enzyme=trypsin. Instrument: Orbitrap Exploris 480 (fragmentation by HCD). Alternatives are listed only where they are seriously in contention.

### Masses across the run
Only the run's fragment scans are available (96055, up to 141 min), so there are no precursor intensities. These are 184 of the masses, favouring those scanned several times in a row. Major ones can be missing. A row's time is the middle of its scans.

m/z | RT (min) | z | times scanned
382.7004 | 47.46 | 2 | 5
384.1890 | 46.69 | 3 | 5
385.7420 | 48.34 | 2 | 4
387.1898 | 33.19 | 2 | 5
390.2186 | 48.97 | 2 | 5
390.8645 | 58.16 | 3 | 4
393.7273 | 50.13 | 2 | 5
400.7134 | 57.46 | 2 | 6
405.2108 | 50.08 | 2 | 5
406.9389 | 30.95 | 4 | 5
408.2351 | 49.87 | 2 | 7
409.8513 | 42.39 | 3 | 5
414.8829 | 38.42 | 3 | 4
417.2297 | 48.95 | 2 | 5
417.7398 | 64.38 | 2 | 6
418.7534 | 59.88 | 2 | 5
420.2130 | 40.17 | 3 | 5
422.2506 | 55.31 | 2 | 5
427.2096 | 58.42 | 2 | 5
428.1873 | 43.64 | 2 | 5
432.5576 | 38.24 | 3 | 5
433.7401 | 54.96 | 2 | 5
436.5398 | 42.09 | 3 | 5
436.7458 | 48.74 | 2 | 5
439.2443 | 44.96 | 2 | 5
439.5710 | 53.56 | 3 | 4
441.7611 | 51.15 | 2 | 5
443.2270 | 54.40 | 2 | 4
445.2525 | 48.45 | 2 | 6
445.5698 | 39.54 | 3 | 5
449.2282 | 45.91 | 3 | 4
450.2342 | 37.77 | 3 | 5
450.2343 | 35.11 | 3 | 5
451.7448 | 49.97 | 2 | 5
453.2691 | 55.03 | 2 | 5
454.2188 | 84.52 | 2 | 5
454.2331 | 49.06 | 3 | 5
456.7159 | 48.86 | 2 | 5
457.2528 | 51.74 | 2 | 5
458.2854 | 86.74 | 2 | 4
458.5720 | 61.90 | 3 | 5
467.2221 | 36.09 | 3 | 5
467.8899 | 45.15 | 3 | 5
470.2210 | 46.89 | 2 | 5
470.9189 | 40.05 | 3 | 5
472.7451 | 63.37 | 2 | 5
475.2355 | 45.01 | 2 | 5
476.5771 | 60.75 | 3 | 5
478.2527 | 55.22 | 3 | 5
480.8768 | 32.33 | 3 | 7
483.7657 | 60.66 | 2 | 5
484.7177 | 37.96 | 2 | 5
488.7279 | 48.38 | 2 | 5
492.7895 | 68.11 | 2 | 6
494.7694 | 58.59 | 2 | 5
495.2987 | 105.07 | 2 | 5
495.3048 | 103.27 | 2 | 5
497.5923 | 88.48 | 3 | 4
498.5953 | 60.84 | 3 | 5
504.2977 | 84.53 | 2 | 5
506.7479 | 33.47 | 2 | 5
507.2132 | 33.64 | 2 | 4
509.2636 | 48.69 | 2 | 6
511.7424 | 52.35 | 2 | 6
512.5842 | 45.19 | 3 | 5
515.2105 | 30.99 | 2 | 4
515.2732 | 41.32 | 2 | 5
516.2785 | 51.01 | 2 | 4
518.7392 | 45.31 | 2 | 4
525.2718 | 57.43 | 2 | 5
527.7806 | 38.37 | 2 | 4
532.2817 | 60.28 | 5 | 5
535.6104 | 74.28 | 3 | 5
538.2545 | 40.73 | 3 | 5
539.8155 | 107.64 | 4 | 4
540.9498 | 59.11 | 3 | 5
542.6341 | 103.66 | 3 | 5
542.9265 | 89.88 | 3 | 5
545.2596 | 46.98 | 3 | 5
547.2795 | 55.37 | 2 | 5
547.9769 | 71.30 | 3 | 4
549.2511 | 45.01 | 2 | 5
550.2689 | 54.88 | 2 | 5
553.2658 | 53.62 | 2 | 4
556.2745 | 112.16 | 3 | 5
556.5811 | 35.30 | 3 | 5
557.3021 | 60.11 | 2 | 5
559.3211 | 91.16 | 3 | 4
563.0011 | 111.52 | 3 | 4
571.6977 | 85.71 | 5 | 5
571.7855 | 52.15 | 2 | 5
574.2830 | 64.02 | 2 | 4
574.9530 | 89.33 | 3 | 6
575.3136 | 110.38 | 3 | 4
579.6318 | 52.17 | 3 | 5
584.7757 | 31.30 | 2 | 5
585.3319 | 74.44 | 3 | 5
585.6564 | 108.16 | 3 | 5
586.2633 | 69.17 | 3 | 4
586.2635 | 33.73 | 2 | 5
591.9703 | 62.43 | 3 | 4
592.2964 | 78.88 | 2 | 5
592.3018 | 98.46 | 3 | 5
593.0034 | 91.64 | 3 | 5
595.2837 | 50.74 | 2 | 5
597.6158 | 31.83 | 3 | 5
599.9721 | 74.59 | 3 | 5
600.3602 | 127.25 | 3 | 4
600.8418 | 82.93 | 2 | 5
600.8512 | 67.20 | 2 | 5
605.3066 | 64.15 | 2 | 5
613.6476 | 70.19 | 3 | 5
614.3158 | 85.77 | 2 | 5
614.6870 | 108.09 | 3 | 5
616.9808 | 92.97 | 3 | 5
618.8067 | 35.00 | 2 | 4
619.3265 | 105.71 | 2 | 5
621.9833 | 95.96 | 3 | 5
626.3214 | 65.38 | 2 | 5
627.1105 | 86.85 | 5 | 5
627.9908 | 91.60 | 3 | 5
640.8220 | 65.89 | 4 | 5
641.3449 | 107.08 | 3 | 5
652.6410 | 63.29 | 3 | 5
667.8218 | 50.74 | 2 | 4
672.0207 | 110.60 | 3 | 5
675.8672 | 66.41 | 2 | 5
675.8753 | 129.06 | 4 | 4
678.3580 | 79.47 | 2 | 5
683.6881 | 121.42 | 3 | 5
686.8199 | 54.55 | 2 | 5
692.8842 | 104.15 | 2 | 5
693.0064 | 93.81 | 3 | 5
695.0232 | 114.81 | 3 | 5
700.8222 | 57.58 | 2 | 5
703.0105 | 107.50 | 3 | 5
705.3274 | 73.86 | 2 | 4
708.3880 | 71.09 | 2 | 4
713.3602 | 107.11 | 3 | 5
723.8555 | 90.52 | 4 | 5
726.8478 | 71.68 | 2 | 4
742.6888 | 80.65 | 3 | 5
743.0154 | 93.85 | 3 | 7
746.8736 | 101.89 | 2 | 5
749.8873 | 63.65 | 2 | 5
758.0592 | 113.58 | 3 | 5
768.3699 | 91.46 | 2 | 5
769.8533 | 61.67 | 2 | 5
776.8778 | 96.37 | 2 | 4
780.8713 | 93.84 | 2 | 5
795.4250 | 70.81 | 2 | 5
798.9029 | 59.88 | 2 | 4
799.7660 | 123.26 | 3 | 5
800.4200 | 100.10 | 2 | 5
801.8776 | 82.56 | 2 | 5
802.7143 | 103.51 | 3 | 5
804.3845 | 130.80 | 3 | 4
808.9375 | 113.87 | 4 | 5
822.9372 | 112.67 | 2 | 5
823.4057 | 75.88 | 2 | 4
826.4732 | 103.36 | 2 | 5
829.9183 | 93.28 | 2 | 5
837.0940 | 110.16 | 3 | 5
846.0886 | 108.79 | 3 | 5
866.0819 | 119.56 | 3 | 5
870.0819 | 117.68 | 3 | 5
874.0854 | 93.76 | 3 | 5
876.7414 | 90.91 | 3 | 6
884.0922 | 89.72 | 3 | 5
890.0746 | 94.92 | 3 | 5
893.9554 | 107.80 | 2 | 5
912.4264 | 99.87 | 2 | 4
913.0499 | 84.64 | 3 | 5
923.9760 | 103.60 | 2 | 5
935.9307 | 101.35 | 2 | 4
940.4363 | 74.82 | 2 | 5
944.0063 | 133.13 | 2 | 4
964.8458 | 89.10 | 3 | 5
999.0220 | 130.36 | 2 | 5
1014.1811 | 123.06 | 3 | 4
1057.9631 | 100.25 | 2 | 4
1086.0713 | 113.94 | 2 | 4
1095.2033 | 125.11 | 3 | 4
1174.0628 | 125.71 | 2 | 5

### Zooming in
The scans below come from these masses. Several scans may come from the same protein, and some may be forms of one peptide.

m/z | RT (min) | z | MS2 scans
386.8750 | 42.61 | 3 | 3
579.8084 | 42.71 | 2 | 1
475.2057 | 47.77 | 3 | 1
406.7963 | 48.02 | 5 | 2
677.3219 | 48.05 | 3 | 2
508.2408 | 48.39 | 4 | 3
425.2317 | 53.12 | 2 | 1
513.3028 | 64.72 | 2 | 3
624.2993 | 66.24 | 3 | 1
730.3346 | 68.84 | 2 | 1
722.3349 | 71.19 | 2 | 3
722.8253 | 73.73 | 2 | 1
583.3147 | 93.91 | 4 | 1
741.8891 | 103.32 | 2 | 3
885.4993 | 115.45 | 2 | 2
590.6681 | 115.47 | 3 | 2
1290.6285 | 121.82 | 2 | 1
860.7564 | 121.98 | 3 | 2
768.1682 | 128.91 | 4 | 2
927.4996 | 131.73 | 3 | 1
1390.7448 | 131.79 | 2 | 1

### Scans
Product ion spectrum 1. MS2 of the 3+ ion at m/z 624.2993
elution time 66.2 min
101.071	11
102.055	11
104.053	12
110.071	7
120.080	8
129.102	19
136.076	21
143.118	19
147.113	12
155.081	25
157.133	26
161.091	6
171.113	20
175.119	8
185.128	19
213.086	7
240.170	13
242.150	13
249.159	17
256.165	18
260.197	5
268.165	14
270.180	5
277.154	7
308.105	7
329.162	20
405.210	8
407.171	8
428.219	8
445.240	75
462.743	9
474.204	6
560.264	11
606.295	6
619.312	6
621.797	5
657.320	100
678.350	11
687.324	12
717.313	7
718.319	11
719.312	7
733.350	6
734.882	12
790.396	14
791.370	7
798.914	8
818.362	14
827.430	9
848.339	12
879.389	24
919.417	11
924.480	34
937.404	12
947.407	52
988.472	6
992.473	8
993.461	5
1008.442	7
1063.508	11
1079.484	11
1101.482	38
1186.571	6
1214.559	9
ID: VGDRVC[+57.0215]MEPGIPDPNSK
Confidence in the match: 0.99
From: Sorbitol dehydrogenase, determined experimentally to be required for growth on sorbitol (sorD, Q1M604, Rhizobium johnstonii)
Peaks accounted for:
657.32 → y6
445.24 → y4
947.41 → b8
1101.48 → b10
924.48 → y9
155.08 → internal PG
329.16 → y6(2+)
129.10 → a2
818.36 → b7
268.17 → internal PGI
687.32 → b6
147.11 → y1
104.05 → immonium M
102.06 → immonium E
919.42 → a8
560.26 → y5
827.43 → y8
462.74 → y9(2+)
1214.56 → b11
405.21 → y8-H2O(2+)
428.22 → b4
213.09 → internal PD
791.37 → y14-H2O(2+)
1186.57 → a11
474.20 → b8(2+)
Another precursor seems to contribute: AVAAGM[+15.9949]NPM[+15.9949]DLK, 2+, precursor 625.30. Ions: b2 171.11, b3 242.15, y2 260.20, y5 619.31, y6 733.35, y9 1008.44, y10 1079.48

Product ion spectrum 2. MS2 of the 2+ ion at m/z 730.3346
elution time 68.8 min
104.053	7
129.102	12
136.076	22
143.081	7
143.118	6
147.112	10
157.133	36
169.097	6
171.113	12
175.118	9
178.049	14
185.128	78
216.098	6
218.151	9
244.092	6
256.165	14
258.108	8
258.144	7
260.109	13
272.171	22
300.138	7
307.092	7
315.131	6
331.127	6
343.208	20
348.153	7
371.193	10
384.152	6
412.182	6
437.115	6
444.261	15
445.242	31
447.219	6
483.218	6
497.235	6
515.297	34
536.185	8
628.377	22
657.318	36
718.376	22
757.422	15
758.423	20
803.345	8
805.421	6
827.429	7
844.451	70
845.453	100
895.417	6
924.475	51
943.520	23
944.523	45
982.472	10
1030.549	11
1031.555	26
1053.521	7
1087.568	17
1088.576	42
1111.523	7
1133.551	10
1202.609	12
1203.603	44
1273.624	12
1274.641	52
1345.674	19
Against scan 1, the neutral mass is about 411.22 Da lighter. Recurring here: that scan's y1, y4, y6, y8 and y9. Shifted by that mass: scan 1's b8 to 536.19 (b4 here), b11 to 803.35 (b7 here).
ID: VC[+57.0215]M[+15.9949]EPGIPDPNSK
Confidence in the match: 0.90
From: Sorbitol dehydrogenase, determined experimentally to be required for growth on sorbitol (sorD, Q1M604, Rhizobium johnstonii)
Peaks accounted for:
924.48 → y9
657.32 → y6
445.24 → y4
260.11 → b2
129.10 → y1-H2O
147.11 → y1
536.19 → b4
803.35 → b7
104.05 → immonium M
827.43 → y8
1053.52 → y10
Another precursor seems to contribute: IAADGSVSEIATAPR, 2+, precursor 729.38. Ions: y1 175.12, b2 185.13, b3 256.17, y2 272.17, y3 343.21, b4 371.19, y4 444.26, y5 515.30, y6 628.38, y7 757.42, y8 844.45, y9 943.52, y10 1030.55, y11 1087.57, y12 1202.61

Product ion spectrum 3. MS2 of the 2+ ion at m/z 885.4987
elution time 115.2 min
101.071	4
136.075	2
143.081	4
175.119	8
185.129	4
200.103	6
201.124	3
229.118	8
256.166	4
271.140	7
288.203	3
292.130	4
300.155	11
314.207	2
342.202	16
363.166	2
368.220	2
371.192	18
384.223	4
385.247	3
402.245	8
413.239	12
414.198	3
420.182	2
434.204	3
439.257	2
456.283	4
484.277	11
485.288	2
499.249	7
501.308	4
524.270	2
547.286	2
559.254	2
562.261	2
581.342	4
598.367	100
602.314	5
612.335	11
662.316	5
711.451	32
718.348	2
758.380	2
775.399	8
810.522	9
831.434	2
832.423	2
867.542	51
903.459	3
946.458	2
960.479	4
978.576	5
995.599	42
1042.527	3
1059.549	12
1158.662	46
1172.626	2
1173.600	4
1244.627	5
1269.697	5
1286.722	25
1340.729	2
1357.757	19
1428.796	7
ID: LDIAAQYQGVIPVNIR
Confidence in the match: 0.99
From: Sorbitol dehydrogenase, determined experimentally to be required for growth on sorbitol (sorD, Q1M604, Rhizobium johnstonii)
Peaks accounted for:
598.37 → y5
867.54 → y8
1158.66 → y10
995.60 → y9
711.45 → y6
1286.72 → y11
1357.76 → y12
371.19 → internal DIAA
342.20 → b3
413.24 → b4
1059.55 → b10
300.16 → internal DIA
612.34 → b6
484.28 → b5
810.52 → y7
775.40 → b7
229.12 → b2
402.25 → y3
175.12 → y1
271.14 → internal AAQ
1428.80 → y13
200.10 → internal AQ
978.58 → y9-NH3
581.34 → y5-NH3
456.28 → a5
185.13 → internal IA
101.07 → immonium Q
960.48 → b9
143.08 → internal AA
292.13 → internal QY
384.22 → internal IAAQ
256.17 → internal IAA
288.20 → y2
903.46 → b8
201.12 → a2
434.20 → internal AAQY
1042.53 → b10-NH3
385.25 → a4
1340.73 → y12-NH3
1172.63 → b11
363.17 → internal AQY
314.21 → a3
136.08 → immonium Y

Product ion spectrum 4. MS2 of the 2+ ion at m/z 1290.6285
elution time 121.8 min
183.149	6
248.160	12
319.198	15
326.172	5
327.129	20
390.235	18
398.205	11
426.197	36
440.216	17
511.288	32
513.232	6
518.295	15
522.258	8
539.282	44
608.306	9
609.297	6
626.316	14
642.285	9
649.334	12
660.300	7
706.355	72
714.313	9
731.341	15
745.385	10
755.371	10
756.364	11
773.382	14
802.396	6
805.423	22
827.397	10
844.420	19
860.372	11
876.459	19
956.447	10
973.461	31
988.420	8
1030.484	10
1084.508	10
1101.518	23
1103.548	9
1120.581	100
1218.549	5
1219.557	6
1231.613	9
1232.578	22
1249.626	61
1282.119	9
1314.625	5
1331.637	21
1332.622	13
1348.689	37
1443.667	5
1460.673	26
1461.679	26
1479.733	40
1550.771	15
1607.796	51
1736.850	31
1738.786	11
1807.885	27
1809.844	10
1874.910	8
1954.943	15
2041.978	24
ID: LPDNVSFAEGAMVEPFAVGMQAATK
Confidence in the match: 0.99
From: Sorbitol dehydrogenase, determined experimentally to be required for growth on sorbitol (sorD, Q1M604, Rhizobium johnstonii)
Peaks accounted for:
1120.58 → y11
706.36 → y7
1249.63 → y12
1607.80 → y16
539.28 → b5
1479.73 → y14
1348.69 → y13
426.20 → internal PDNV
511.29 → a5
973.46 → b9
1736.85 → y17
1807.89 → y18
1460.67 → b14
1461.68 → b14 isotope
2041.98 → y20
1101.52 → b11
805.42 → y8
1331.64 → b13
327.13 → internal PDN
876.46 → y9
844.42 → b8
390.24 → y4
440.22 → b4
1550.77 → y15
1954.94 → y19
518.30 → y5
319.20 → y3
626.32 → b6
773.38 → b7
248.16 → y2
649.33 → y6
756.36 → b7-NH3
755.37 → b7-H2O
1030.48 → b10
745.39 → a7
827.40 → b8-NH3
1282.12 → precursor-NH3(2+)
1103.55 → y11-NH3
1231.61 → y12-H2O
608.31 → b6-H2O
1874.91 → b18
522.26 → b5-NH3
660.30 → internal PDNVSF
183.15 → a2
513.23 → internal PDNVS
326.17 → b3

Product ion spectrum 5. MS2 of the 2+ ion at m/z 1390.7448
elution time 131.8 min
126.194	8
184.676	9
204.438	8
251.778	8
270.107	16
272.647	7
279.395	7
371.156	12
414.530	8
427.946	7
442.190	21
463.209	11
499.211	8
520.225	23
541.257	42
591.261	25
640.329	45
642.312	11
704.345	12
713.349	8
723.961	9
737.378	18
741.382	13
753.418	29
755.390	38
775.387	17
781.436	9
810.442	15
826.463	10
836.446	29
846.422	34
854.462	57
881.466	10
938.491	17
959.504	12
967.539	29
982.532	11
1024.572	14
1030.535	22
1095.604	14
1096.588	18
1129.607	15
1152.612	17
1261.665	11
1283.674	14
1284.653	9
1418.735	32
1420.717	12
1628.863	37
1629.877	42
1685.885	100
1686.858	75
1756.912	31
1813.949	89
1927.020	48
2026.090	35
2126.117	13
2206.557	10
ID: ITPGDTAVVLGAGPIGTMVAIAALAGGC[+57.0215]AR
Confidence in the match: 0.99
From: Sorbitol dehydrogenase, determined experimentally to be required for growth on sorbitol (sorD, Q1M604, Rhizobium johnstonii)
Peaks accounted for:
1685.89 → y18
1813.95 → y20
854.46 → b9
1927.02 → y21
541.26 → internal PGDTAV
1629.88 → y17 isotope
755.39 → b8
1628.86 → y17
2026.09 → y22
846.42 → y9
1418.74 → y15
1756.91 → y19
967.54 → b10
836.45 → b9-H2O
591.26 → y6
520.23 → y5
1030.54 → y11
442.19 → internal PGDTA
737.38 → b8-H2O
775.39 → y8
1152.61 → b13
270.11 → internal PGD
1129.61 → y12
1095.60 → b12
1024.57 → b11
1283.67 → y28(2+)
371.16 → internal TPGD
704.35 → y7
959.50 → y10
463.21 → y4
826.46 → a9

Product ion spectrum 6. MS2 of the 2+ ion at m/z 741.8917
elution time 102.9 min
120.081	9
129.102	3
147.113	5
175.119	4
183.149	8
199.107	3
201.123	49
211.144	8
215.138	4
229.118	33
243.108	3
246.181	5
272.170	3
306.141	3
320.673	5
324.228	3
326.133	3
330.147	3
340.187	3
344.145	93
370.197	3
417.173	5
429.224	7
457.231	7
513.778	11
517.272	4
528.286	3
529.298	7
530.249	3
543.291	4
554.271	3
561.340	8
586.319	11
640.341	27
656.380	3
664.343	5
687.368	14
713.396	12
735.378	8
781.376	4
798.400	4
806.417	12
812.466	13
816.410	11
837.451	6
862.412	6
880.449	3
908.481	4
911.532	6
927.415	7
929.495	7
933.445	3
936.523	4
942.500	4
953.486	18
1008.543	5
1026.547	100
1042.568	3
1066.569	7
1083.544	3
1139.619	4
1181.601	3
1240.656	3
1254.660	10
ID: DIDLPLETGPGEVK
Confidence in the match: 0.99
From: Sorbitol dehydrogenase, determined experimentally to be required for growth on sorbitol (sorD, Q1M604, Rhizobium johnstonii)
Peaks accounted for:
1026.55 → y10
344.15 → b3
201.12 → a2
229.12 → b2
687.37 → y7
816.41 → y8
513.78 → y10(2+)
586.32 → y6
1254.66 → y12
211.14 → internal LP
183.15 → internal LP-CO
929.50 → y9
529.30 → y5
457.23 → b4
147.11 → y1
246.18 → y2
1008.54 → y10-H2O
798.40 → y8-H2O
340.19 → internal PLE
129.10 → y1-H2O
324.23 → internal LPL
326.13 → b3-H2O
Another precursor seems to contribute: SSNQLFAAFGDAVR, 2+, precursor 741.87. Ions: y1 175.12, b4 417.17, y5 517.27, y6 664.34, y7 735.38, y8 806.42, y9 953.49, y10 1066.57

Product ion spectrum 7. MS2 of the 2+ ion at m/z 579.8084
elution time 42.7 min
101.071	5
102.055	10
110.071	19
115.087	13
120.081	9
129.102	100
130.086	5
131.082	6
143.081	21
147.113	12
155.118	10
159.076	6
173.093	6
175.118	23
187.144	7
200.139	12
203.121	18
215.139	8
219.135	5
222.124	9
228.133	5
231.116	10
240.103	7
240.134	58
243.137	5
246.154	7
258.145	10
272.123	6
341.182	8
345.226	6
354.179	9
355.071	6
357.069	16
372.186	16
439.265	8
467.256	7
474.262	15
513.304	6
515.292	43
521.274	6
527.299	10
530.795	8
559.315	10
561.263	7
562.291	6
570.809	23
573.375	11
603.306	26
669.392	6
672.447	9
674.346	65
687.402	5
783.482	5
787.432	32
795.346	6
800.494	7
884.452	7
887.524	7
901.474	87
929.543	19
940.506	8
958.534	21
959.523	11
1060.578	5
ID: EKNLAEEVAR
Confidence in the match: 0.99
From: Sorbitol dehydrogenase, determined experimentally to be required for growth on sorbitol (sorD, Q1M604, Rhizobium johnstonii)
Peaks accounted for:
901.47 → y8
674.35 → y6
240.13 → b2-H2O
515.29 → y9(2+)
787.43 → y7
603.31 → y5
570.81 → precursor-H2O(2+)
175.12 → y1
372.19 → b3
474.26 → y4
200.14 → internal NL-CO
102.06 → a1
258.15 → b2
354.18 → b3-H2O
467.26 → b4-H2O
246.15 → y2
884.45 → y8-NH3
345.23 → y3
228.13 → internal NL
Another precursor seems to contribute: VMEQVGAGIKK, 2+, precursor 580.33. Ions: y1 147.11, b2 231.12, y6 573.38, y8 800.49, y9 929.54, y10 1060.58

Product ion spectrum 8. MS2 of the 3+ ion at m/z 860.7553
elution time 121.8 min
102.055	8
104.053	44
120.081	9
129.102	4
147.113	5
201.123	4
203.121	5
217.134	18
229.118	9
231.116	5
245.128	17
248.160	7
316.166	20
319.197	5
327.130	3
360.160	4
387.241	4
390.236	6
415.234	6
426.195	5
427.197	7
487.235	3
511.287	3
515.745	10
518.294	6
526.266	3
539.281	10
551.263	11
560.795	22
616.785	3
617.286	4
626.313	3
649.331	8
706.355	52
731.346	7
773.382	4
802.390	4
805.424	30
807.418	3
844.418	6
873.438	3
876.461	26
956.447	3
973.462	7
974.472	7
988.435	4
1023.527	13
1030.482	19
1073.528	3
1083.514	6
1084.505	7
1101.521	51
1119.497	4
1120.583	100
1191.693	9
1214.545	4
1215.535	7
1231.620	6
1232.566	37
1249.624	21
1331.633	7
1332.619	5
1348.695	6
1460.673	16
The same neutral mass as scan 4, in a different charge state and at about the same time. Shared peaks include scan 4's y5, y6, y7, y8, y9, y11, y12 and y13.
ID: LPDNVSFAEGAMVEPFAVGMQAATK
Confidence in the match: 0.90
Could also be: PLDNVSFAEGAMVEPFAVGMQAATK (0.10)
From: Sorbitol dehydrogenase, determined experimentally to be required for growth on sorbitol (sorD, Q1M604, Rhizobium johnstonii)
Peaks accounted for, assuming the first:
1120.58 → y11
706.36 → y7
1101.52 → b11
104.05 → immonium M
1232.57 → b12
805.42 → y8
876.46 → y9
560.80 → y11(2+)
1249.62 → y12
316.17 → y6-H2O(2+)
1030.48 → b10
217.13 → internal PF-CO
245.13 → internal PF
1460.67 → b14
1023.53 → y10
539.28 → b5
120.08 → immonium F
229.12 → internal VE
649.33 → y6
102.06 → immonium E
1331.63 → b13
248.16 → y2
974.47 → b9 isotope
973.46 → b9
1215.54 → b12-NH3
1348.70 → y13
390.24 → y4
1231.62 → y12-H2O
844.42 → b8
1083.51 → b11-H2O
415.23 → internal PFAV
518.29 → y5
147.11 → y1
203.12 → internal MV-CO
319.20 → y3
426.20 → internal PDNV
231.12 → internal MV
201.12 → internal VE-CO
360.16 → internal MVE
773.38 → b7
129.10 → y1-H2O
1214.55 → b12-H2O
626.31 → b6
1073.53 → a11
511.29 → a5
327.13 → internal PDN

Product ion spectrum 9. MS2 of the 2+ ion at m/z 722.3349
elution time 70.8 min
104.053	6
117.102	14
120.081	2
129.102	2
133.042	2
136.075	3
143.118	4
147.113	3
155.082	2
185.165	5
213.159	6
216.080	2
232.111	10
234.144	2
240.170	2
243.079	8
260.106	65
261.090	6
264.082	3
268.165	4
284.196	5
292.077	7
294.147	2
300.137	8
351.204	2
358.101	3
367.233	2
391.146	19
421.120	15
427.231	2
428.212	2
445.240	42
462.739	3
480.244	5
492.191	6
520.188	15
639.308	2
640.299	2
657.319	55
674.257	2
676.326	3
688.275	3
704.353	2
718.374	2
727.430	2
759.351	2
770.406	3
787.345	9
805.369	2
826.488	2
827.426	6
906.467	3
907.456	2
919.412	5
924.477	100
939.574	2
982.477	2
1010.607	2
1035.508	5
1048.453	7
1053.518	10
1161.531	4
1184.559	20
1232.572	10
Against scan 2, the neutral mass is about 16.00 Da lighter. Shared peaks include scan 2's b2, y1, y4, y6, y8, y9 and y10. Shifted by that mass: scan 2's b4 to 520.19, b7 to 787.35.
ID: VC[+57.0215]MEPGIPDPNSK
Confidence in the match: 0.99
From: Sorbitol dehydrogenase, determined experimentally to be required for growth on sorbitol (sorD, Q1M604, Rhizobium johnstonii)
Peaks accounted for:
924.48 → y9
260.11 → b2
657.32 → y6
445.24 → y4
1184.56 → y11
391.15 → b3
520.19 → b4
421.12 → internal C[+57.0215]ME
1053.52 → y10
232.11 → a2
787.35 → b7
243.08 → internal ME-H2O
292.08 → internal C[+57.0215]M
827.43 → y8
492.19 → a4
104.05 → immonium M
261.09 → internal ME
480.24 → internal PGIPD
1035.51 → y10-H2O
268.17 → internal PGI
462.74 → y9(2+)
906.47 → y9-H2O
770.41 → y7
264.08 → internal C[+57.0215]M-CO
147.11 → y1
428.21 → y4-NH3
907.46 → y9-NH3
155.08 → internal PG
674.26 → b6
133.04 → immonium C(cam)
129.10 → y1-H2O
639.31 → y6-H2O
427.23 → y4-H2O
234.14 → y2
759.35 → a7
Another precursor seems to contribute: IVALENEADDVTR, 2+, precursor 722.87. Ions: b2 213.16, b3 284.20, y6 676.33, y7 805.37, y8 919.41, y9 1048.45, y10 1161.53, y11 1232.57

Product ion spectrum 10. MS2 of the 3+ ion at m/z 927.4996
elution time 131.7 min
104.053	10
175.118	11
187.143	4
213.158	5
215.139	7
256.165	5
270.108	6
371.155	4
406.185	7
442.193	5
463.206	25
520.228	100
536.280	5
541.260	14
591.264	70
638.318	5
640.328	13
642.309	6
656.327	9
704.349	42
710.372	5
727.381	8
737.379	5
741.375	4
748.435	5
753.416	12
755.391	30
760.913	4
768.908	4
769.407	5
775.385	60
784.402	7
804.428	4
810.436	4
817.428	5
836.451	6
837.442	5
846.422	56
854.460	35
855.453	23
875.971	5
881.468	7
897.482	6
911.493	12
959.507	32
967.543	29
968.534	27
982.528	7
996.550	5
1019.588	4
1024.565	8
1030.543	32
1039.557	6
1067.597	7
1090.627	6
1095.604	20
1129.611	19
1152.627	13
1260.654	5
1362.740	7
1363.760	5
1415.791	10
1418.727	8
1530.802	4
The same neutral mass as scan 5, in a different charge state and at about the same time. Recurring here: that scan's y6, y7, y8, y9, y10, y11, y12 and y15.
ID: ITPGDTAVVLGAGPIGTMVAIAALAGGC[+57.0215]AR
Confidence in the match: 0.99
From: Sorbitol dehydrogenase, determined experimentally to be required for growth on sorbitol (sorD, Q1M604, Rhizobium johnstonii)
Peaks accounted for:
520.23 → y5
591.26 → y6
775.39 → y8
846.42 → y9
704.35 → y7
854.46 → b9
959.51 → y10
1030.54 → y11
755.39 → b8
967.54 → b10
463.21 → y4
1095.60 → b12
1129.61 → y12
541.26 → internal PGDTAV
1152.63 → b13
175.12 → y1
104.05 → immonium M
656.33 → b7
1024.57 → b11
1418.73 → y15
215.14 → b2
406.19 → y3
270.11 → internal PGD
836.45 → b9-H2O
1260.65 → y13
737.38 → b8-H2O
442.19 → internal PGDTA
213.16 → internal VL
256.17 → internal AIA
638.32 → b7-H2O
371.16 → internal TPGD
187.14 → a2

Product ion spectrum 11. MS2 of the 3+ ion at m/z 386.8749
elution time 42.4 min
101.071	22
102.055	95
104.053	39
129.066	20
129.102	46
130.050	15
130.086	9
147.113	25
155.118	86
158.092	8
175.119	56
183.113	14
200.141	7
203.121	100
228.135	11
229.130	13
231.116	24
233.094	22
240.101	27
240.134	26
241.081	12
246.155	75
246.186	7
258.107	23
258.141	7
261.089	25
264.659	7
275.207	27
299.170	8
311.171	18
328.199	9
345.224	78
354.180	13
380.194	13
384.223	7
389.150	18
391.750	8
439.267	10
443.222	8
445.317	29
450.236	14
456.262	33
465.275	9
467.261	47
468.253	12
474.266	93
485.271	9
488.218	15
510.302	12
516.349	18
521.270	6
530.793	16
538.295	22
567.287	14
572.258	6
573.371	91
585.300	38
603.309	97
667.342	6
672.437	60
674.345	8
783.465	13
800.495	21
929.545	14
Same neutral mass as scan 7, in a different charge state and at about the same time. Recurring here: that scan's b2, y1, y2, y3, y4, y5 and y6.
ID: EKNLAEEVAR
Confidence in the match: 0.99
From: Sorbitol dehydrogenase, determined experimentally to be required for growth on sorbitol (sorD, Q1M604, Rhizobium johnstonii)
Peaks accounted for:
603.31 → y5
102.06 → a1
474.27 → y4
345.22 → y3
246.16 → y2
175.12 → y1
467.26 → b4-H2O
585.30 → y5-H2O
240.13 → b2-H2O
538.30 → b5-H2O
229.13 → y2-NH3
354.18 → b3-H2O
228.14 → internal NL
328.20 → y3-NH3
485.27 → b4
674.35 → y6
158.09 → y1-NH3
299.17 → internal NLA
258.14 → b2
200.14 → internal NL-CO
667.34 → b6-H2O
Another precursor seems to contribute: VMEQVGAGIKK, 3+, precursor 387.22. Ions: y1 147.11, b2 231.12, y2 275.21, b4 488.22, y5 516.35, y6 573.37, y7 672.44, y8 800.50, y9 929.55

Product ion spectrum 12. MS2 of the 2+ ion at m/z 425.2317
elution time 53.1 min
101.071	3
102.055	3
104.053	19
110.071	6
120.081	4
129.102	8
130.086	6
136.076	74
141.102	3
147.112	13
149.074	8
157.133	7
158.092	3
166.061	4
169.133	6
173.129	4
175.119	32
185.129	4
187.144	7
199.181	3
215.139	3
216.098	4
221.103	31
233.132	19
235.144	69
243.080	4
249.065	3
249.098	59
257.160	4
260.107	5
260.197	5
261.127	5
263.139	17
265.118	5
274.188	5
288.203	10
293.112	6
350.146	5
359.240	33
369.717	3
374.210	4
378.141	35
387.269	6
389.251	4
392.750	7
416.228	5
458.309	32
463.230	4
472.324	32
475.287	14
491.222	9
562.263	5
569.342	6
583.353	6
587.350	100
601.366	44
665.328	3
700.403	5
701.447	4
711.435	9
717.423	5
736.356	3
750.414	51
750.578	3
ID: [-17.0265]-QHELALR
Confidence in the match: 0.99
From: Sorbitol dehydrogenase, determined experimentally to be required for growth on sorbitol (sorD, Q1M604, Rhizobium johnstonii)
Peaks accounted for:
249.10 → b2
601.37 → y5
378.14 → b3
359.24 → y3
472.32 → y4
175.12 → y1
221.10 → a2
288.20 → y2
491.22 → b4
583.35 → y5-H2O
110.07 → immonium H
416.23 → precursor-H2O(2+)
562.26 → b5
350.15 → a3
463.23 → a4
102.06 → immonium E
369.72 → y6(2+)
101.07 → immonium Q
158.09 → y1-NH3
Another precursor seems to contribute: VYEAIVR, 2+, precursor 425.25. Ions: b2 263.14, y2 274.19, y3 387.27, y4 458.31, y5 587.35, y6 750.41

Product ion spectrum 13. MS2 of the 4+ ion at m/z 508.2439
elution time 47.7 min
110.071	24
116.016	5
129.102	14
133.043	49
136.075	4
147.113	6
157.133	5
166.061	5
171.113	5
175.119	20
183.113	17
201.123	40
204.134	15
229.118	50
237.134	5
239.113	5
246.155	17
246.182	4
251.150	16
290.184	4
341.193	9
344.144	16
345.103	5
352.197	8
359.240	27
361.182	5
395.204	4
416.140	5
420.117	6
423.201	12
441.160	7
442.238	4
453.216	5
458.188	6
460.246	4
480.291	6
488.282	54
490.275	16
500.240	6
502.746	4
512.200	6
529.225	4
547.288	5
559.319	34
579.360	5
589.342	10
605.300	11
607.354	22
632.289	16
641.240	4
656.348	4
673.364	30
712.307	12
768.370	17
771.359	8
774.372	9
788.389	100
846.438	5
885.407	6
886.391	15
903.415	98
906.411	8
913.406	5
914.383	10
ID: IHTVGVC[+57.0215]GSDVHYYTHGK
Confidence in the match: 0.99
From: Sorbitol dehydrogenase, determined experimentally to be required for growth on sorbitol (sorD, Q1M604, Rhizobium johnstonii)
Peaks accounted for:
133.04 → immonium C(cam)
110.07 → immonium H
607.35 → b6
768.37 → y6
490.28 → b5-H2O
251.15 → b2
632.29 → y11(2+)
204.13 → y2
129.10 → y1-H2O
712.31 → y12(2+)
605.30 → y5
589.34 → b6-H2O
341.19 → y3
352.20 → b3
420.12 → internal C[+57.0215]GSD
147.11 → y1
579.36 → a6
453.22 → y7(2+)
442.24 → y4
395.20 → internal HTVG
136.08 → immonium Y
502.75 → y8(2+)
Another precursor seems to contribute: LDDNAELAR, 2+, precursor 508.75. Ions: y1 175.12, b2 229.12, y2 246.16, b3 344.14, y3 359.24, b4 458.19, y4 488.28, b5 529.23, y5 559.32, y6 673.36, y7 788.39, y8 903.42

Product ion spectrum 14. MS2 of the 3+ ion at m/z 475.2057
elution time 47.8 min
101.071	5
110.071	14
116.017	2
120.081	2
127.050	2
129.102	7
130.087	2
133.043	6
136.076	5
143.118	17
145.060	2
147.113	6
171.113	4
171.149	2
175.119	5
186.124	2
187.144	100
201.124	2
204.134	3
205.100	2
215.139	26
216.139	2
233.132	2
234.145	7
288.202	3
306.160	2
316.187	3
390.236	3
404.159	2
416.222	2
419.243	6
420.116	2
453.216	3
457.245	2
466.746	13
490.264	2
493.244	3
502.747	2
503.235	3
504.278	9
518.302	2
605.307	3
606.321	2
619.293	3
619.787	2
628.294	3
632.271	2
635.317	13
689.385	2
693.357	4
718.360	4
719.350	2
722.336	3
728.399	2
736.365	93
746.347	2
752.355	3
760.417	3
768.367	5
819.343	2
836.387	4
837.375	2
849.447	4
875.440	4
Against scan 13, the neutral mass is about 606.35 Da lighter. The peaks in common include scan 13's y1, y2, y5, y6, y7(2+) and y8(2+).
ID: C[+57.0215]GSDVHYYTHGK
Confidence in the match: 0.90
From: Sorbitol dehydrogenase, determined experimentally to be required for growth on sorbitol (sorD, Q1M604, Rhizobium johnstonii)
Peaks accounted for:
110.07 → immonium H
129.10 → y1-H2O
147.11 → y1
133.04 → a1
136.08 → immonium Y
768.37 → y6
204.13 → y2
453.22 → y7(2+)
605.31 → y5
130.09 → y1-NH3
502.75 → y8(2+)
186.12 → y2-H2O
420.12 → b4

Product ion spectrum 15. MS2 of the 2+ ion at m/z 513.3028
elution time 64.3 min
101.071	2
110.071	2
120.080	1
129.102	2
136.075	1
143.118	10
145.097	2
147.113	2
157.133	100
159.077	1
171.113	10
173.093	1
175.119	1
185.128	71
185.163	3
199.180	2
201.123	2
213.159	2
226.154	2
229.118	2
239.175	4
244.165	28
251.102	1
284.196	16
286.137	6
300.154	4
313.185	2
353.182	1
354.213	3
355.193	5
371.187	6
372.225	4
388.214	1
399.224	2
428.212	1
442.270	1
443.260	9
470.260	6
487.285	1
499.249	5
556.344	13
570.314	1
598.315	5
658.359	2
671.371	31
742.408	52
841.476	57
ID: AIVADLAQPK
Confidence in the match: 0.99
From: Sorbitol dehydrogenase, determined experimentally to be required for growth on sorbitol (sorD, Q1M604, Rhizobium johnstonii)
Peaks accounted for:
157.13 → a2
185.13 → b2
841.48 → y8
742.41 → y7
671.37 → y6
244.17 → y2
284.20 → b3
556.34 → y5
143.12 → internal VA-CO
171.11 → internal VA
443.26 → y4
470.26 → b5
286.14 → internal VAD
355.19 → y3-NH3
372.23 → y3
300.15 → internal ADL
354.21 → y3-H2O
185.16 → internal IV-CO
226.15 → y2-H2O
147.11 → y1
213.16 → internal IV
399.22 → internal IVAD
101.07 → immonium Q
129.10 → y1-H2O
229.12 → internal DL
313.19 → internal LAQ
201.12 → internal DL-CO
428.21 → internal DLAQ

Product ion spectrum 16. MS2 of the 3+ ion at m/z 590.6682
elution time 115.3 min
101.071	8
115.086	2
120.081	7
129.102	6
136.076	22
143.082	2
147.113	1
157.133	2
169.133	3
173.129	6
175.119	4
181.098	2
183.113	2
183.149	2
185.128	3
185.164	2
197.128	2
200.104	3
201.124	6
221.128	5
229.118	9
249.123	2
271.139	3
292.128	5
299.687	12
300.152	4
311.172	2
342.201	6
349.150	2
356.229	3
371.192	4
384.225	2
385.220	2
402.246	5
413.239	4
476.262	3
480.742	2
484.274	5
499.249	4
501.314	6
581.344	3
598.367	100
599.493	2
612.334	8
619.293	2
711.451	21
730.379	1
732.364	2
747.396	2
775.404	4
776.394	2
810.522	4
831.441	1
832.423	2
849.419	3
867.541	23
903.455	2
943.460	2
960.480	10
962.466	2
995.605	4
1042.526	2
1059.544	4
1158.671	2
Same neutral mass as scan 3, in a different charge state and at about the same time. Shared peaks include that scan's y1, y3, y5, y6, y7, y8, y9 and y10.
ID: LDIAAQYQGVIPVNIR
Confidence in the match: 0.99
From: Sorbitol dehydrogenase, determined experimentally to be required for growth on sorbitol (sorD, Q1M604, Rhizobium johnstonii)
Peaks accounted for:
598.37 → y5
867.54 → y8
136.08 → immonium Y
711.45 → y6
299.69 → y5(2+)
960.48 → b9
229.12 → b2
612.33 → b6
101.07 → immonium Q
201.12 → a2
501.31 → y4
342.20 → b3
402.25 → y3
292.13 → internal QY
484.27 → b5
775.40 → b7
810.52 → y7
371.19 → internal DIAA
175.12 → y1
995.61 → y9
413.24 → b4
1059.54 → b10
581.34 → y5-NH3
169.13 → internal PV-CO
200.10 → internal AQ
271.14 → internal AAQ
185.13 → internal IA
356.23 → y6(2+)
384.23 → internal IAAQ
1158.67 → y10
143.08 → internal AA
903.46 → b8
349.15 → internal YQG
943.46 → b9-NH3
1042.53 → b10-NH3
197.13 → internal PV
157.13 → internal IA-CO
311.17 → internal PVN
385.22 → y3-NH3
115.09 → internal AA-CO

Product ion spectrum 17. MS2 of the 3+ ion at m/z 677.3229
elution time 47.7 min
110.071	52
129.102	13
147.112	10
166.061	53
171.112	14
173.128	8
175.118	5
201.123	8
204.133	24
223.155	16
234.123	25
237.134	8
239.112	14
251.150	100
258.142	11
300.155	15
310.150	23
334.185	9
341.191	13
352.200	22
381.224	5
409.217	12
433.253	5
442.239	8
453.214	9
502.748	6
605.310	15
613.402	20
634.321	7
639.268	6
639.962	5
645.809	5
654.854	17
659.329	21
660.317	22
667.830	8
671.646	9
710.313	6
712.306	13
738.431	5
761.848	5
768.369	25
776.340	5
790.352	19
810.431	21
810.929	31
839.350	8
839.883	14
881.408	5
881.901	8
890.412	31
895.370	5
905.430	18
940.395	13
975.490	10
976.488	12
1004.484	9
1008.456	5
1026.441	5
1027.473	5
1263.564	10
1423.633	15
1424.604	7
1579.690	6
The same neutral mass as scan 13, at another charge and at about the same time. Recurring here: that scan's y2, y3, y4, y5, y6, y7(2+), y8(2+) and y12(2+).
ID: IHTVGVC[+57.0215]GSDVHYYTHGK
Confidence in the match: 0.99
From: Sorbitol dehydrogenase, determined experimentally to be required for growth on sorbitol (sorD, Q1M604, Rhizobium johnstonii)
Peaks accounted for:
251.15 → b2
110.07 → immonium H
890.41 → y16(2+)
768.37 → y6
204.13 → y2
352.20 → b3
790.35 → y14(2+)
905.43 → y7
223.16 → a2
605.31 → y5
1423.63 → y12
839.88 → y15(2+)
239.11 → internal HT
129.10 → y1-H2O
341.19 → y3
712.31 → y12(2+)
258.14 → internal TVG
1263.56 → y11
147.11 → y1
1004.48 → y8
453.21 → y7(2+)
334.19 → b3-H2O
671.65 → precursor-NH3(3+)
173.13 → internal TV-CO
201.12 → internal TV
237.13 → internal VH
442.24 → y4
881.90 → y16-NH3(2+)
1579.69 → y14
502.75 → y8(2+)
761.85 → y13(2+)
881.41 → y16-H2O(2+)
433.25 → b4-H2O
1008.46 → b10-H2O

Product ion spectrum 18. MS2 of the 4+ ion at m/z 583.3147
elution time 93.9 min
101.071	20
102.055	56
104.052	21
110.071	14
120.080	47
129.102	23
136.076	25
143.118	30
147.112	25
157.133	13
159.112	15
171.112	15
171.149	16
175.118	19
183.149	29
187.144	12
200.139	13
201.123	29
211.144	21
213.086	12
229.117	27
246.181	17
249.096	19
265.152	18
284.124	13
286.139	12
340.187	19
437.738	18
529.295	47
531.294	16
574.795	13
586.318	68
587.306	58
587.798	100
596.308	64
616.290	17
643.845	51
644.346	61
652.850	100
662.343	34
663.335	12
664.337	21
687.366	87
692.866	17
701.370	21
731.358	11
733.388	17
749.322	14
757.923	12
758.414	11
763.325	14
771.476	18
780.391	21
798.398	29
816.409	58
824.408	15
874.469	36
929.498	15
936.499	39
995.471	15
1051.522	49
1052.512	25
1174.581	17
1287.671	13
Compared with scan 6, this peptide measures about 847.46 Da heavier. Shared peaks include that scan's y1, y2, y5, y6, y7, y8 and y9.
ID: QHELALRDIDLPLETGPGEVK
Confidence in the match: 0.90
From: Sorbitol dehydrogenase, determined experimentally to be required for growth on sorbitol (sorD, Q1M604, Rhizobium johnstonii)
Peaks accounted for:
587.80 → b10-NH3(2+)
652.85 → b11(2+)
687.37 → y7
586.32 → y6
596.31 → b10(2+)
644.35 → b11-H2O(2+) isotope
816.41 → y8
587.31 → b10-H2O(2+)
102.06 → immonium E
643.85 → b11-H2O(2+)
529.30 → y5
798.40 → y8-H2O
201.12 → internal DI-CO
183.15 → internal LP-CO
229.12 → internal DI
147.11 → y1
129.10 → y1-H2O
211.14 → internal LP
701.37 → b12(2+)
101.07 → a1
340.19 → internal PLE
249.10 → b2-NH3
265.15 → y5(2+)
1174.58 → b10-NH3
246.18 → y2
692.87 → b12-NH3(2+)
929.50 → y9
110.07 → immonium H
1287.67 → b11-NH3
284.12 → internal PGE
757.92 → b13(2+)
286.14 → internal GEV

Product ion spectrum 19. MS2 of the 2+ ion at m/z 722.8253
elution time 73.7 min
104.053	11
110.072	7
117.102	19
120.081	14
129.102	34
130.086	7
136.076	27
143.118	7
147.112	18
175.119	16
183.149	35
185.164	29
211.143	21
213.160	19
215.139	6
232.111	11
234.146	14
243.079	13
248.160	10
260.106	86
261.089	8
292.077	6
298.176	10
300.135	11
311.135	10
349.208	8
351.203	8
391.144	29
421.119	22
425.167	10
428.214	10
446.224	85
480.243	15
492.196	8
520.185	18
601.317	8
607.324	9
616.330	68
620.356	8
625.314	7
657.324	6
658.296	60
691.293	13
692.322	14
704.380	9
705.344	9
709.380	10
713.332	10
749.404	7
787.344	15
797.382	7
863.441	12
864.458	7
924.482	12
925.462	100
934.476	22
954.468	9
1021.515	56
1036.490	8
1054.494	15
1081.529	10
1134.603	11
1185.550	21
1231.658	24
Relative to scan 9, the neutral mass is about 0.98 Da heavier. Shared peaks include that scan's b2, b3, b4, b7, y1 and y2. Moved by the same mass: that scan's y4 to 446.22, y6 to 658.30, y9 to 925.46, y10 to 1054.49, y11 to 1185.55.
ID: VC[+57.0215]MEPGIPDPN[+0.9840]SK
Confidence in the match: 0.98
From: Sorbitol dehydrogenase, determined experimentally to be required for growth on sorbitol (sorD, Q1M604, Rhizobium johnstonii)
Peaks accounted for:
925.46 → y9
260.11 → b2
446.22 → y4
658.30 → y6
183.15 → internal IP-CO
129.10 → y1-H2O
391.14 → b3
421.12 → internal C[+57.0215]ME
1185.55 → y11
211.14 → internal IP
520.19 → b4
147.11 → y1
480.24 → internal PGIPD
1054.49 → y10
787.34 → b7
234.15 → y2
243.08 → internal ME-H2O
104.05 → immonium M
232.11 → a2
428.21 → y4-H2O
425.17 → internal PDPN[+0.9840]
261.09 → internal ME
1036.49 → y10-H2O
492.20 → a4
130.09 → y1-NH3
292.08 → internal C[+57.0215]M

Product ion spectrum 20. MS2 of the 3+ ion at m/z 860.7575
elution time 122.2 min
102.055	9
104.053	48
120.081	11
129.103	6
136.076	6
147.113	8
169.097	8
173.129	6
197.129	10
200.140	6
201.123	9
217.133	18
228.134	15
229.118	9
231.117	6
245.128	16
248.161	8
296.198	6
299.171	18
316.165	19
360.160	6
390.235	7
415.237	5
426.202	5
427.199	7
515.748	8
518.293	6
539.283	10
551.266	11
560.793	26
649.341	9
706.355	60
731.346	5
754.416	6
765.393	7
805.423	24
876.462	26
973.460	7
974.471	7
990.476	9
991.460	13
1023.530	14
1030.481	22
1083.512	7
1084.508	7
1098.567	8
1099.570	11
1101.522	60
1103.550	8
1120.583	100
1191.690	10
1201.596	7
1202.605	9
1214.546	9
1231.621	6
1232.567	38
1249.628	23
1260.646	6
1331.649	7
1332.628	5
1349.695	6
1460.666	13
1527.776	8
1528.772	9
Same precursor as scan 8 and at about the same time. The peaks in common include scan 8's y6, y7, y8, y9, y10, y11, y11(2+) and y12.
ID: LPDNVSFAEGAMVEPFAVGMQAATK
Confidence in the match: 0.98
From: Sorbitol dehydrogenase, determined experimentally to be required for growth on sorbitol (sorD, Q1M604, Rhizobium johnstonii)
Peaks accounted for:
1120.58 → y11
706.36 → y7
1101.52 → b11
104.05 → immonium M
1232.57 → b12
876.46 → y9
560.79 → y11(2+)
805.42 → y8
1249.63 → y12
1030.48 → b10
316.17 → y6-H2O(2+)
217.13 → internal PF-CO
245.13 → internal PF
228.13 → internal AVG
1023.53 → y10
1460.67 → b14
120.08 → immonium F
539.28 → b5
102.06 → immonium E
649.34 → y6
1214.55 → b12-H2O
229.12 → internal VE
201.12 → internal VE-CO
1103.55 → y11-NH3
248.16 → y2
147.11 → y1
974.47 → b9 isotope
1084.51 → b11-H2O isotope
390.24 → y4
1083.51 → b11-H2O
973.46 → b9
129.10 → y1-H2O
231.12 → internal MV
360.16 → internal MVE
518.29 → y5
1231.62 → y12-H2O
426.20 → internal PDNV
415.24 → internal PFAV

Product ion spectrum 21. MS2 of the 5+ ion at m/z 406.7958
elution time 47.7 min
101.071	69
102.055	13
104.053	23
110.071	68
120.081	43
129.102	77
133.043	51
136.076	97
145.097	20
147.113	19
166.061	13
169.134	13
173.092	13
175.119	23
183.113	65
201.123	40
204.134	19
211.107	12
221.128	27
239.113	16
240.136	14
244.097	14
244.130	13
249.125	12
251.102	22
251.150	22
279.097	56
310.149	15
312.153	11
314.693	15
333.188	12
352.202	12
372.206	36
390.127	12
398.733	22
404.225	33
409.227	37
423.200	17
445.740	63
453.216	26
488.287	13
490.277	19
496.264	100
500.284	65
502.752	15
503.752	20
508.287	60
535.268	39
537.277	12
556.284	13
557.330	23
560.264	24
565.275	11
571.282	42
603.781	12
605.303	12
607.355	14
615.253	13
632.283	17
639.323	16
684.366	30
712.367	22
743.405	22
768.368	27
The same neutral mass as scan 13, in a different charge state and at about the same time. Shared peaks include that scan's b3, b6, y1, y2, y5, y6, y7(2+) and y8(2+).
ID: IHTVGVC[+57.0215]GSDVHYYTHGK
Confidence in the match: 0.99
From: Sorbitol dehydrogenase, determined experimentally to be required for growth on sorbitol (sorD, Q1M604, Rhizobium johnstonii)
Peaks accounted for:
136.08 → immonium Y
129.10 → y1-H2O
110.07 → immonium H
508.29 → b5
133.04 → immonium C(cam)
768.37 → y6
453.22 → y7(2+)
560.26 → y9(2+)
251.15 → b2
204.13 → y2
490.28 → b5-H2O
147.11 → y1
502.75 → y8(2+)
607.36 → b6
603.78 → y10(2+)
352.20 → b3
605.30 → y5

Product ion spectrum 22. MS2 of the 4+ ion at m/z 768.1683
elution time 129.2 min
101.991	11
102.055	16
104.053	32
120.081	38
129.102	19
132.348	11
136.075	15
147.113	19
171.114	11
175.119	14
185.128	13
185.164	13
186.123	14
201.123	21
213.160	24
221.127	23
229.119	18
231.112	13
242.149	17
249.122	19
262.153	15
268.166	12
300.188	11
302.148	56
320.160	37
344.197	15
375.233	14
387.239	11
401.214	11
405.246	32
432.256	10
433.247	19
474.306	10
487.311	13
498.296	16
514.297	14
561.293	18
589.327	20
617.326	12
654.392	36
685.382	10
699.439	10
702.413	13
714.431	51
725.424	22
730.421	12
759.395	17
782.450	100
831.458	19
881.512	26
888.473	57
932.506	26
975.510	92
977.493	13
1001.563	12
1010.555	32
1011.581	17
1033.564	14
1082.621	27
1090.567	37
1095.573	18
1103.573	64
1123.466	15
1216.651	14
ID: IGPFVVNAPMVLGHEAAGTVVEVGAGVTHLK
Confidence in the match: 0.90
From: Sorbitol dehydrogenase, determined experimentally to be required for growth on sorbitol (sorD, Q1M604, Rhizobium johnstonii)
Peaks accounted for:
782.45 → y8
302.15 → internal GPF
120.08 → immonium F
654.39 → y6
104.05 → immonium M
1010.56 → y10
881.51 → y9
725.42 → y7
129.10 → y1-H2O
147.11 → y1
498.30 → y4
102.06 → immonium E
344.20 → internal PFV
514.30 → b5
268.17 → b3
401.21 → internal GPFV
171.11 → b2
300.19 → internal TVV
432.26 → y9-H2O(2+)

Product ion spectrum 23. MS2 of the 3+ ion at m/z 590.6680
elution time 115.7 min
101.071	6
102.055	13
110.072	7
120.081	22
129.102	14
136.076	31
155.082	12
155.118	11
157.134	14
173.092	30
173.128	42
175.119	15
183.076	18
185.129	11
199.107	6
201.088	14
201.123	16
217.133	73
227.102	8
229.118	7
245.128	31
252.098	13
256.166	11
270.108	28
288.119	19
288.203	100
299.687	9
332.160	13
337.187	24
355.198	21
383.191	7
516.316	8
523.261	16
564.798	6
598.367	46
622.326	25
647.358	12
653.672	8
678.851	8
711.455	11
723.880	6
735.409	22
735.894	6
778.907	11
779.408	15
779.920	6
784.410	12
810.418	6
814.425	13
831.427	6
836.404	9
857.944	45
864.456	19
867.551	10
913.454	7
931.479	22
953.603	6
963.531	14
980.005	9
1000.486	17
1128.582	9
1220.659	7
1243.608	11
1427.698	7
Same precursor as scan 16 and at about the same time. Shared peaks include scan 16's b2, y1, y5, y5(2+) and y6.
ID: LDIAAQYQGVIPVNIR
Confidence in the match: 0.90
From: Sorbitol dehydrogenase, determined experimentally to be required for growth on sorbitol (sorD, Q1M604, Rhizobium johnstonii)
Peaks accounted for:
288.20 → y2
598.37 → y5
136.08 → immonium Y
201.12 → a2
175.12 → y1
256.17 → internal IAA
711.46 → y6
299.69 → y5(2+)
229.12 → b2
101.07 → immonium Q
Another precursor seems to contribute: EASIPFSASLLDKSEHMLDLR, 4+, precursor 590.56. Ions: b2 201.09, b3 288.12, y4 516.32, y5 647.36, y6 784.41, y7 913.45, y8 1000.49, y9 1128.58, y10 1243.61

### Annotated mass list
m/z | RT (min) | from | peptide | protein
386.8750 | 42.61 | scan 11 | EKNLAEEVAR | sorD
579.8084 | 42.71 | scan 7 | EKNLAEEVAR | sorD
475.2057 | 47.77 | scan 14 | C[+57.0215]GSDVHYYTHGK | sorD
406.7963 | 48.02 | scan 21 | IHTVGVC[+57.0215]GSDVHYYTHGK | sorD
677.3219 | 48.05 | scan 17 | IHTVGVC[+57.0215]GSDVHYYTHGK | sorD
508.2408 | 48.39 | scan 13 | IHTVGVC[+57.0215]GSDVHYYTHGK | sorD
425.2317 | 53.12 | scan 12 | [-17.0265]-QHELALR | sorD
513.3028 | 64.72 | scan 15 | AIVADLAQPK | sorD
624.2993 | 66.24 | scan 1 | VGDRVC[+57.0215]MEPGIPDPNSK | sorD
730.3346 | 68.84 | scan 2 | VC[+57.0215]M[+15.9949]EPGIPDPNSK | sorD
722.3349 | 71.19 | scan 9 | VC[+57.0215]MEPGIPDPNSK | sorD
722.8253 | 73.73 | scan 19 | VC[+57.0215]MEPGIPDPN[+0.9840]SK | sorD
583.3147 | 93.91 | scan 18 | QHELALRDIDLPLETGPGEVK | sorD
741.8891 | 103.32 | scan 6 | DIDLPLETGPGEVK | sorD
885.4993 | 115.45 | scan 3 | LDIAAQYQGVIPVNIR | sorD
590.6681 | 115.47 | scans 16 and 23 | LDIAAQYQGVIPVNIR | sorD
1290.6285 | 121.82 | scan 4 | LPDNVSFAEGAMVEPFAVGMQAATK | sorD
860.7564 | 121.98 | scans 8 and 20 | LPDNVSFAEGAMVEPFAVGMQAATK | sorD
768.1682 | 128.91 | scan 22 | IGPFVVNAPMVLGHEAAGTVVEVGAGVTHLK | sorD
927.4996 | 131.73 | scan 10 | ITPGDTAVVLGAGPIGTMVAIAALAGGC[+57.0215]AR | sorD
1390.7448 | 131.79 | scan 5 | ITPGDTAVVLGAGPIGTMVAIAALAGGC[+57.0215]AR | sorD

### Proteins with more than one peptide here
- Scans 1, 2, 3, 4, 5, 6, 7, 8, 9, 10, 11, 12, 13, 14, 15, 16, 17, 18, 19, 20, 21, 22 and 23: 13 peptides of Sorbitol dehydrogenase, determined experimentally to be required for growth on sorbitol (sorD, Q1M604, Rhizobium johnstonii). These scans cover residues 12-32, 35-100, 139-163 and 166-231 of its 347 residues.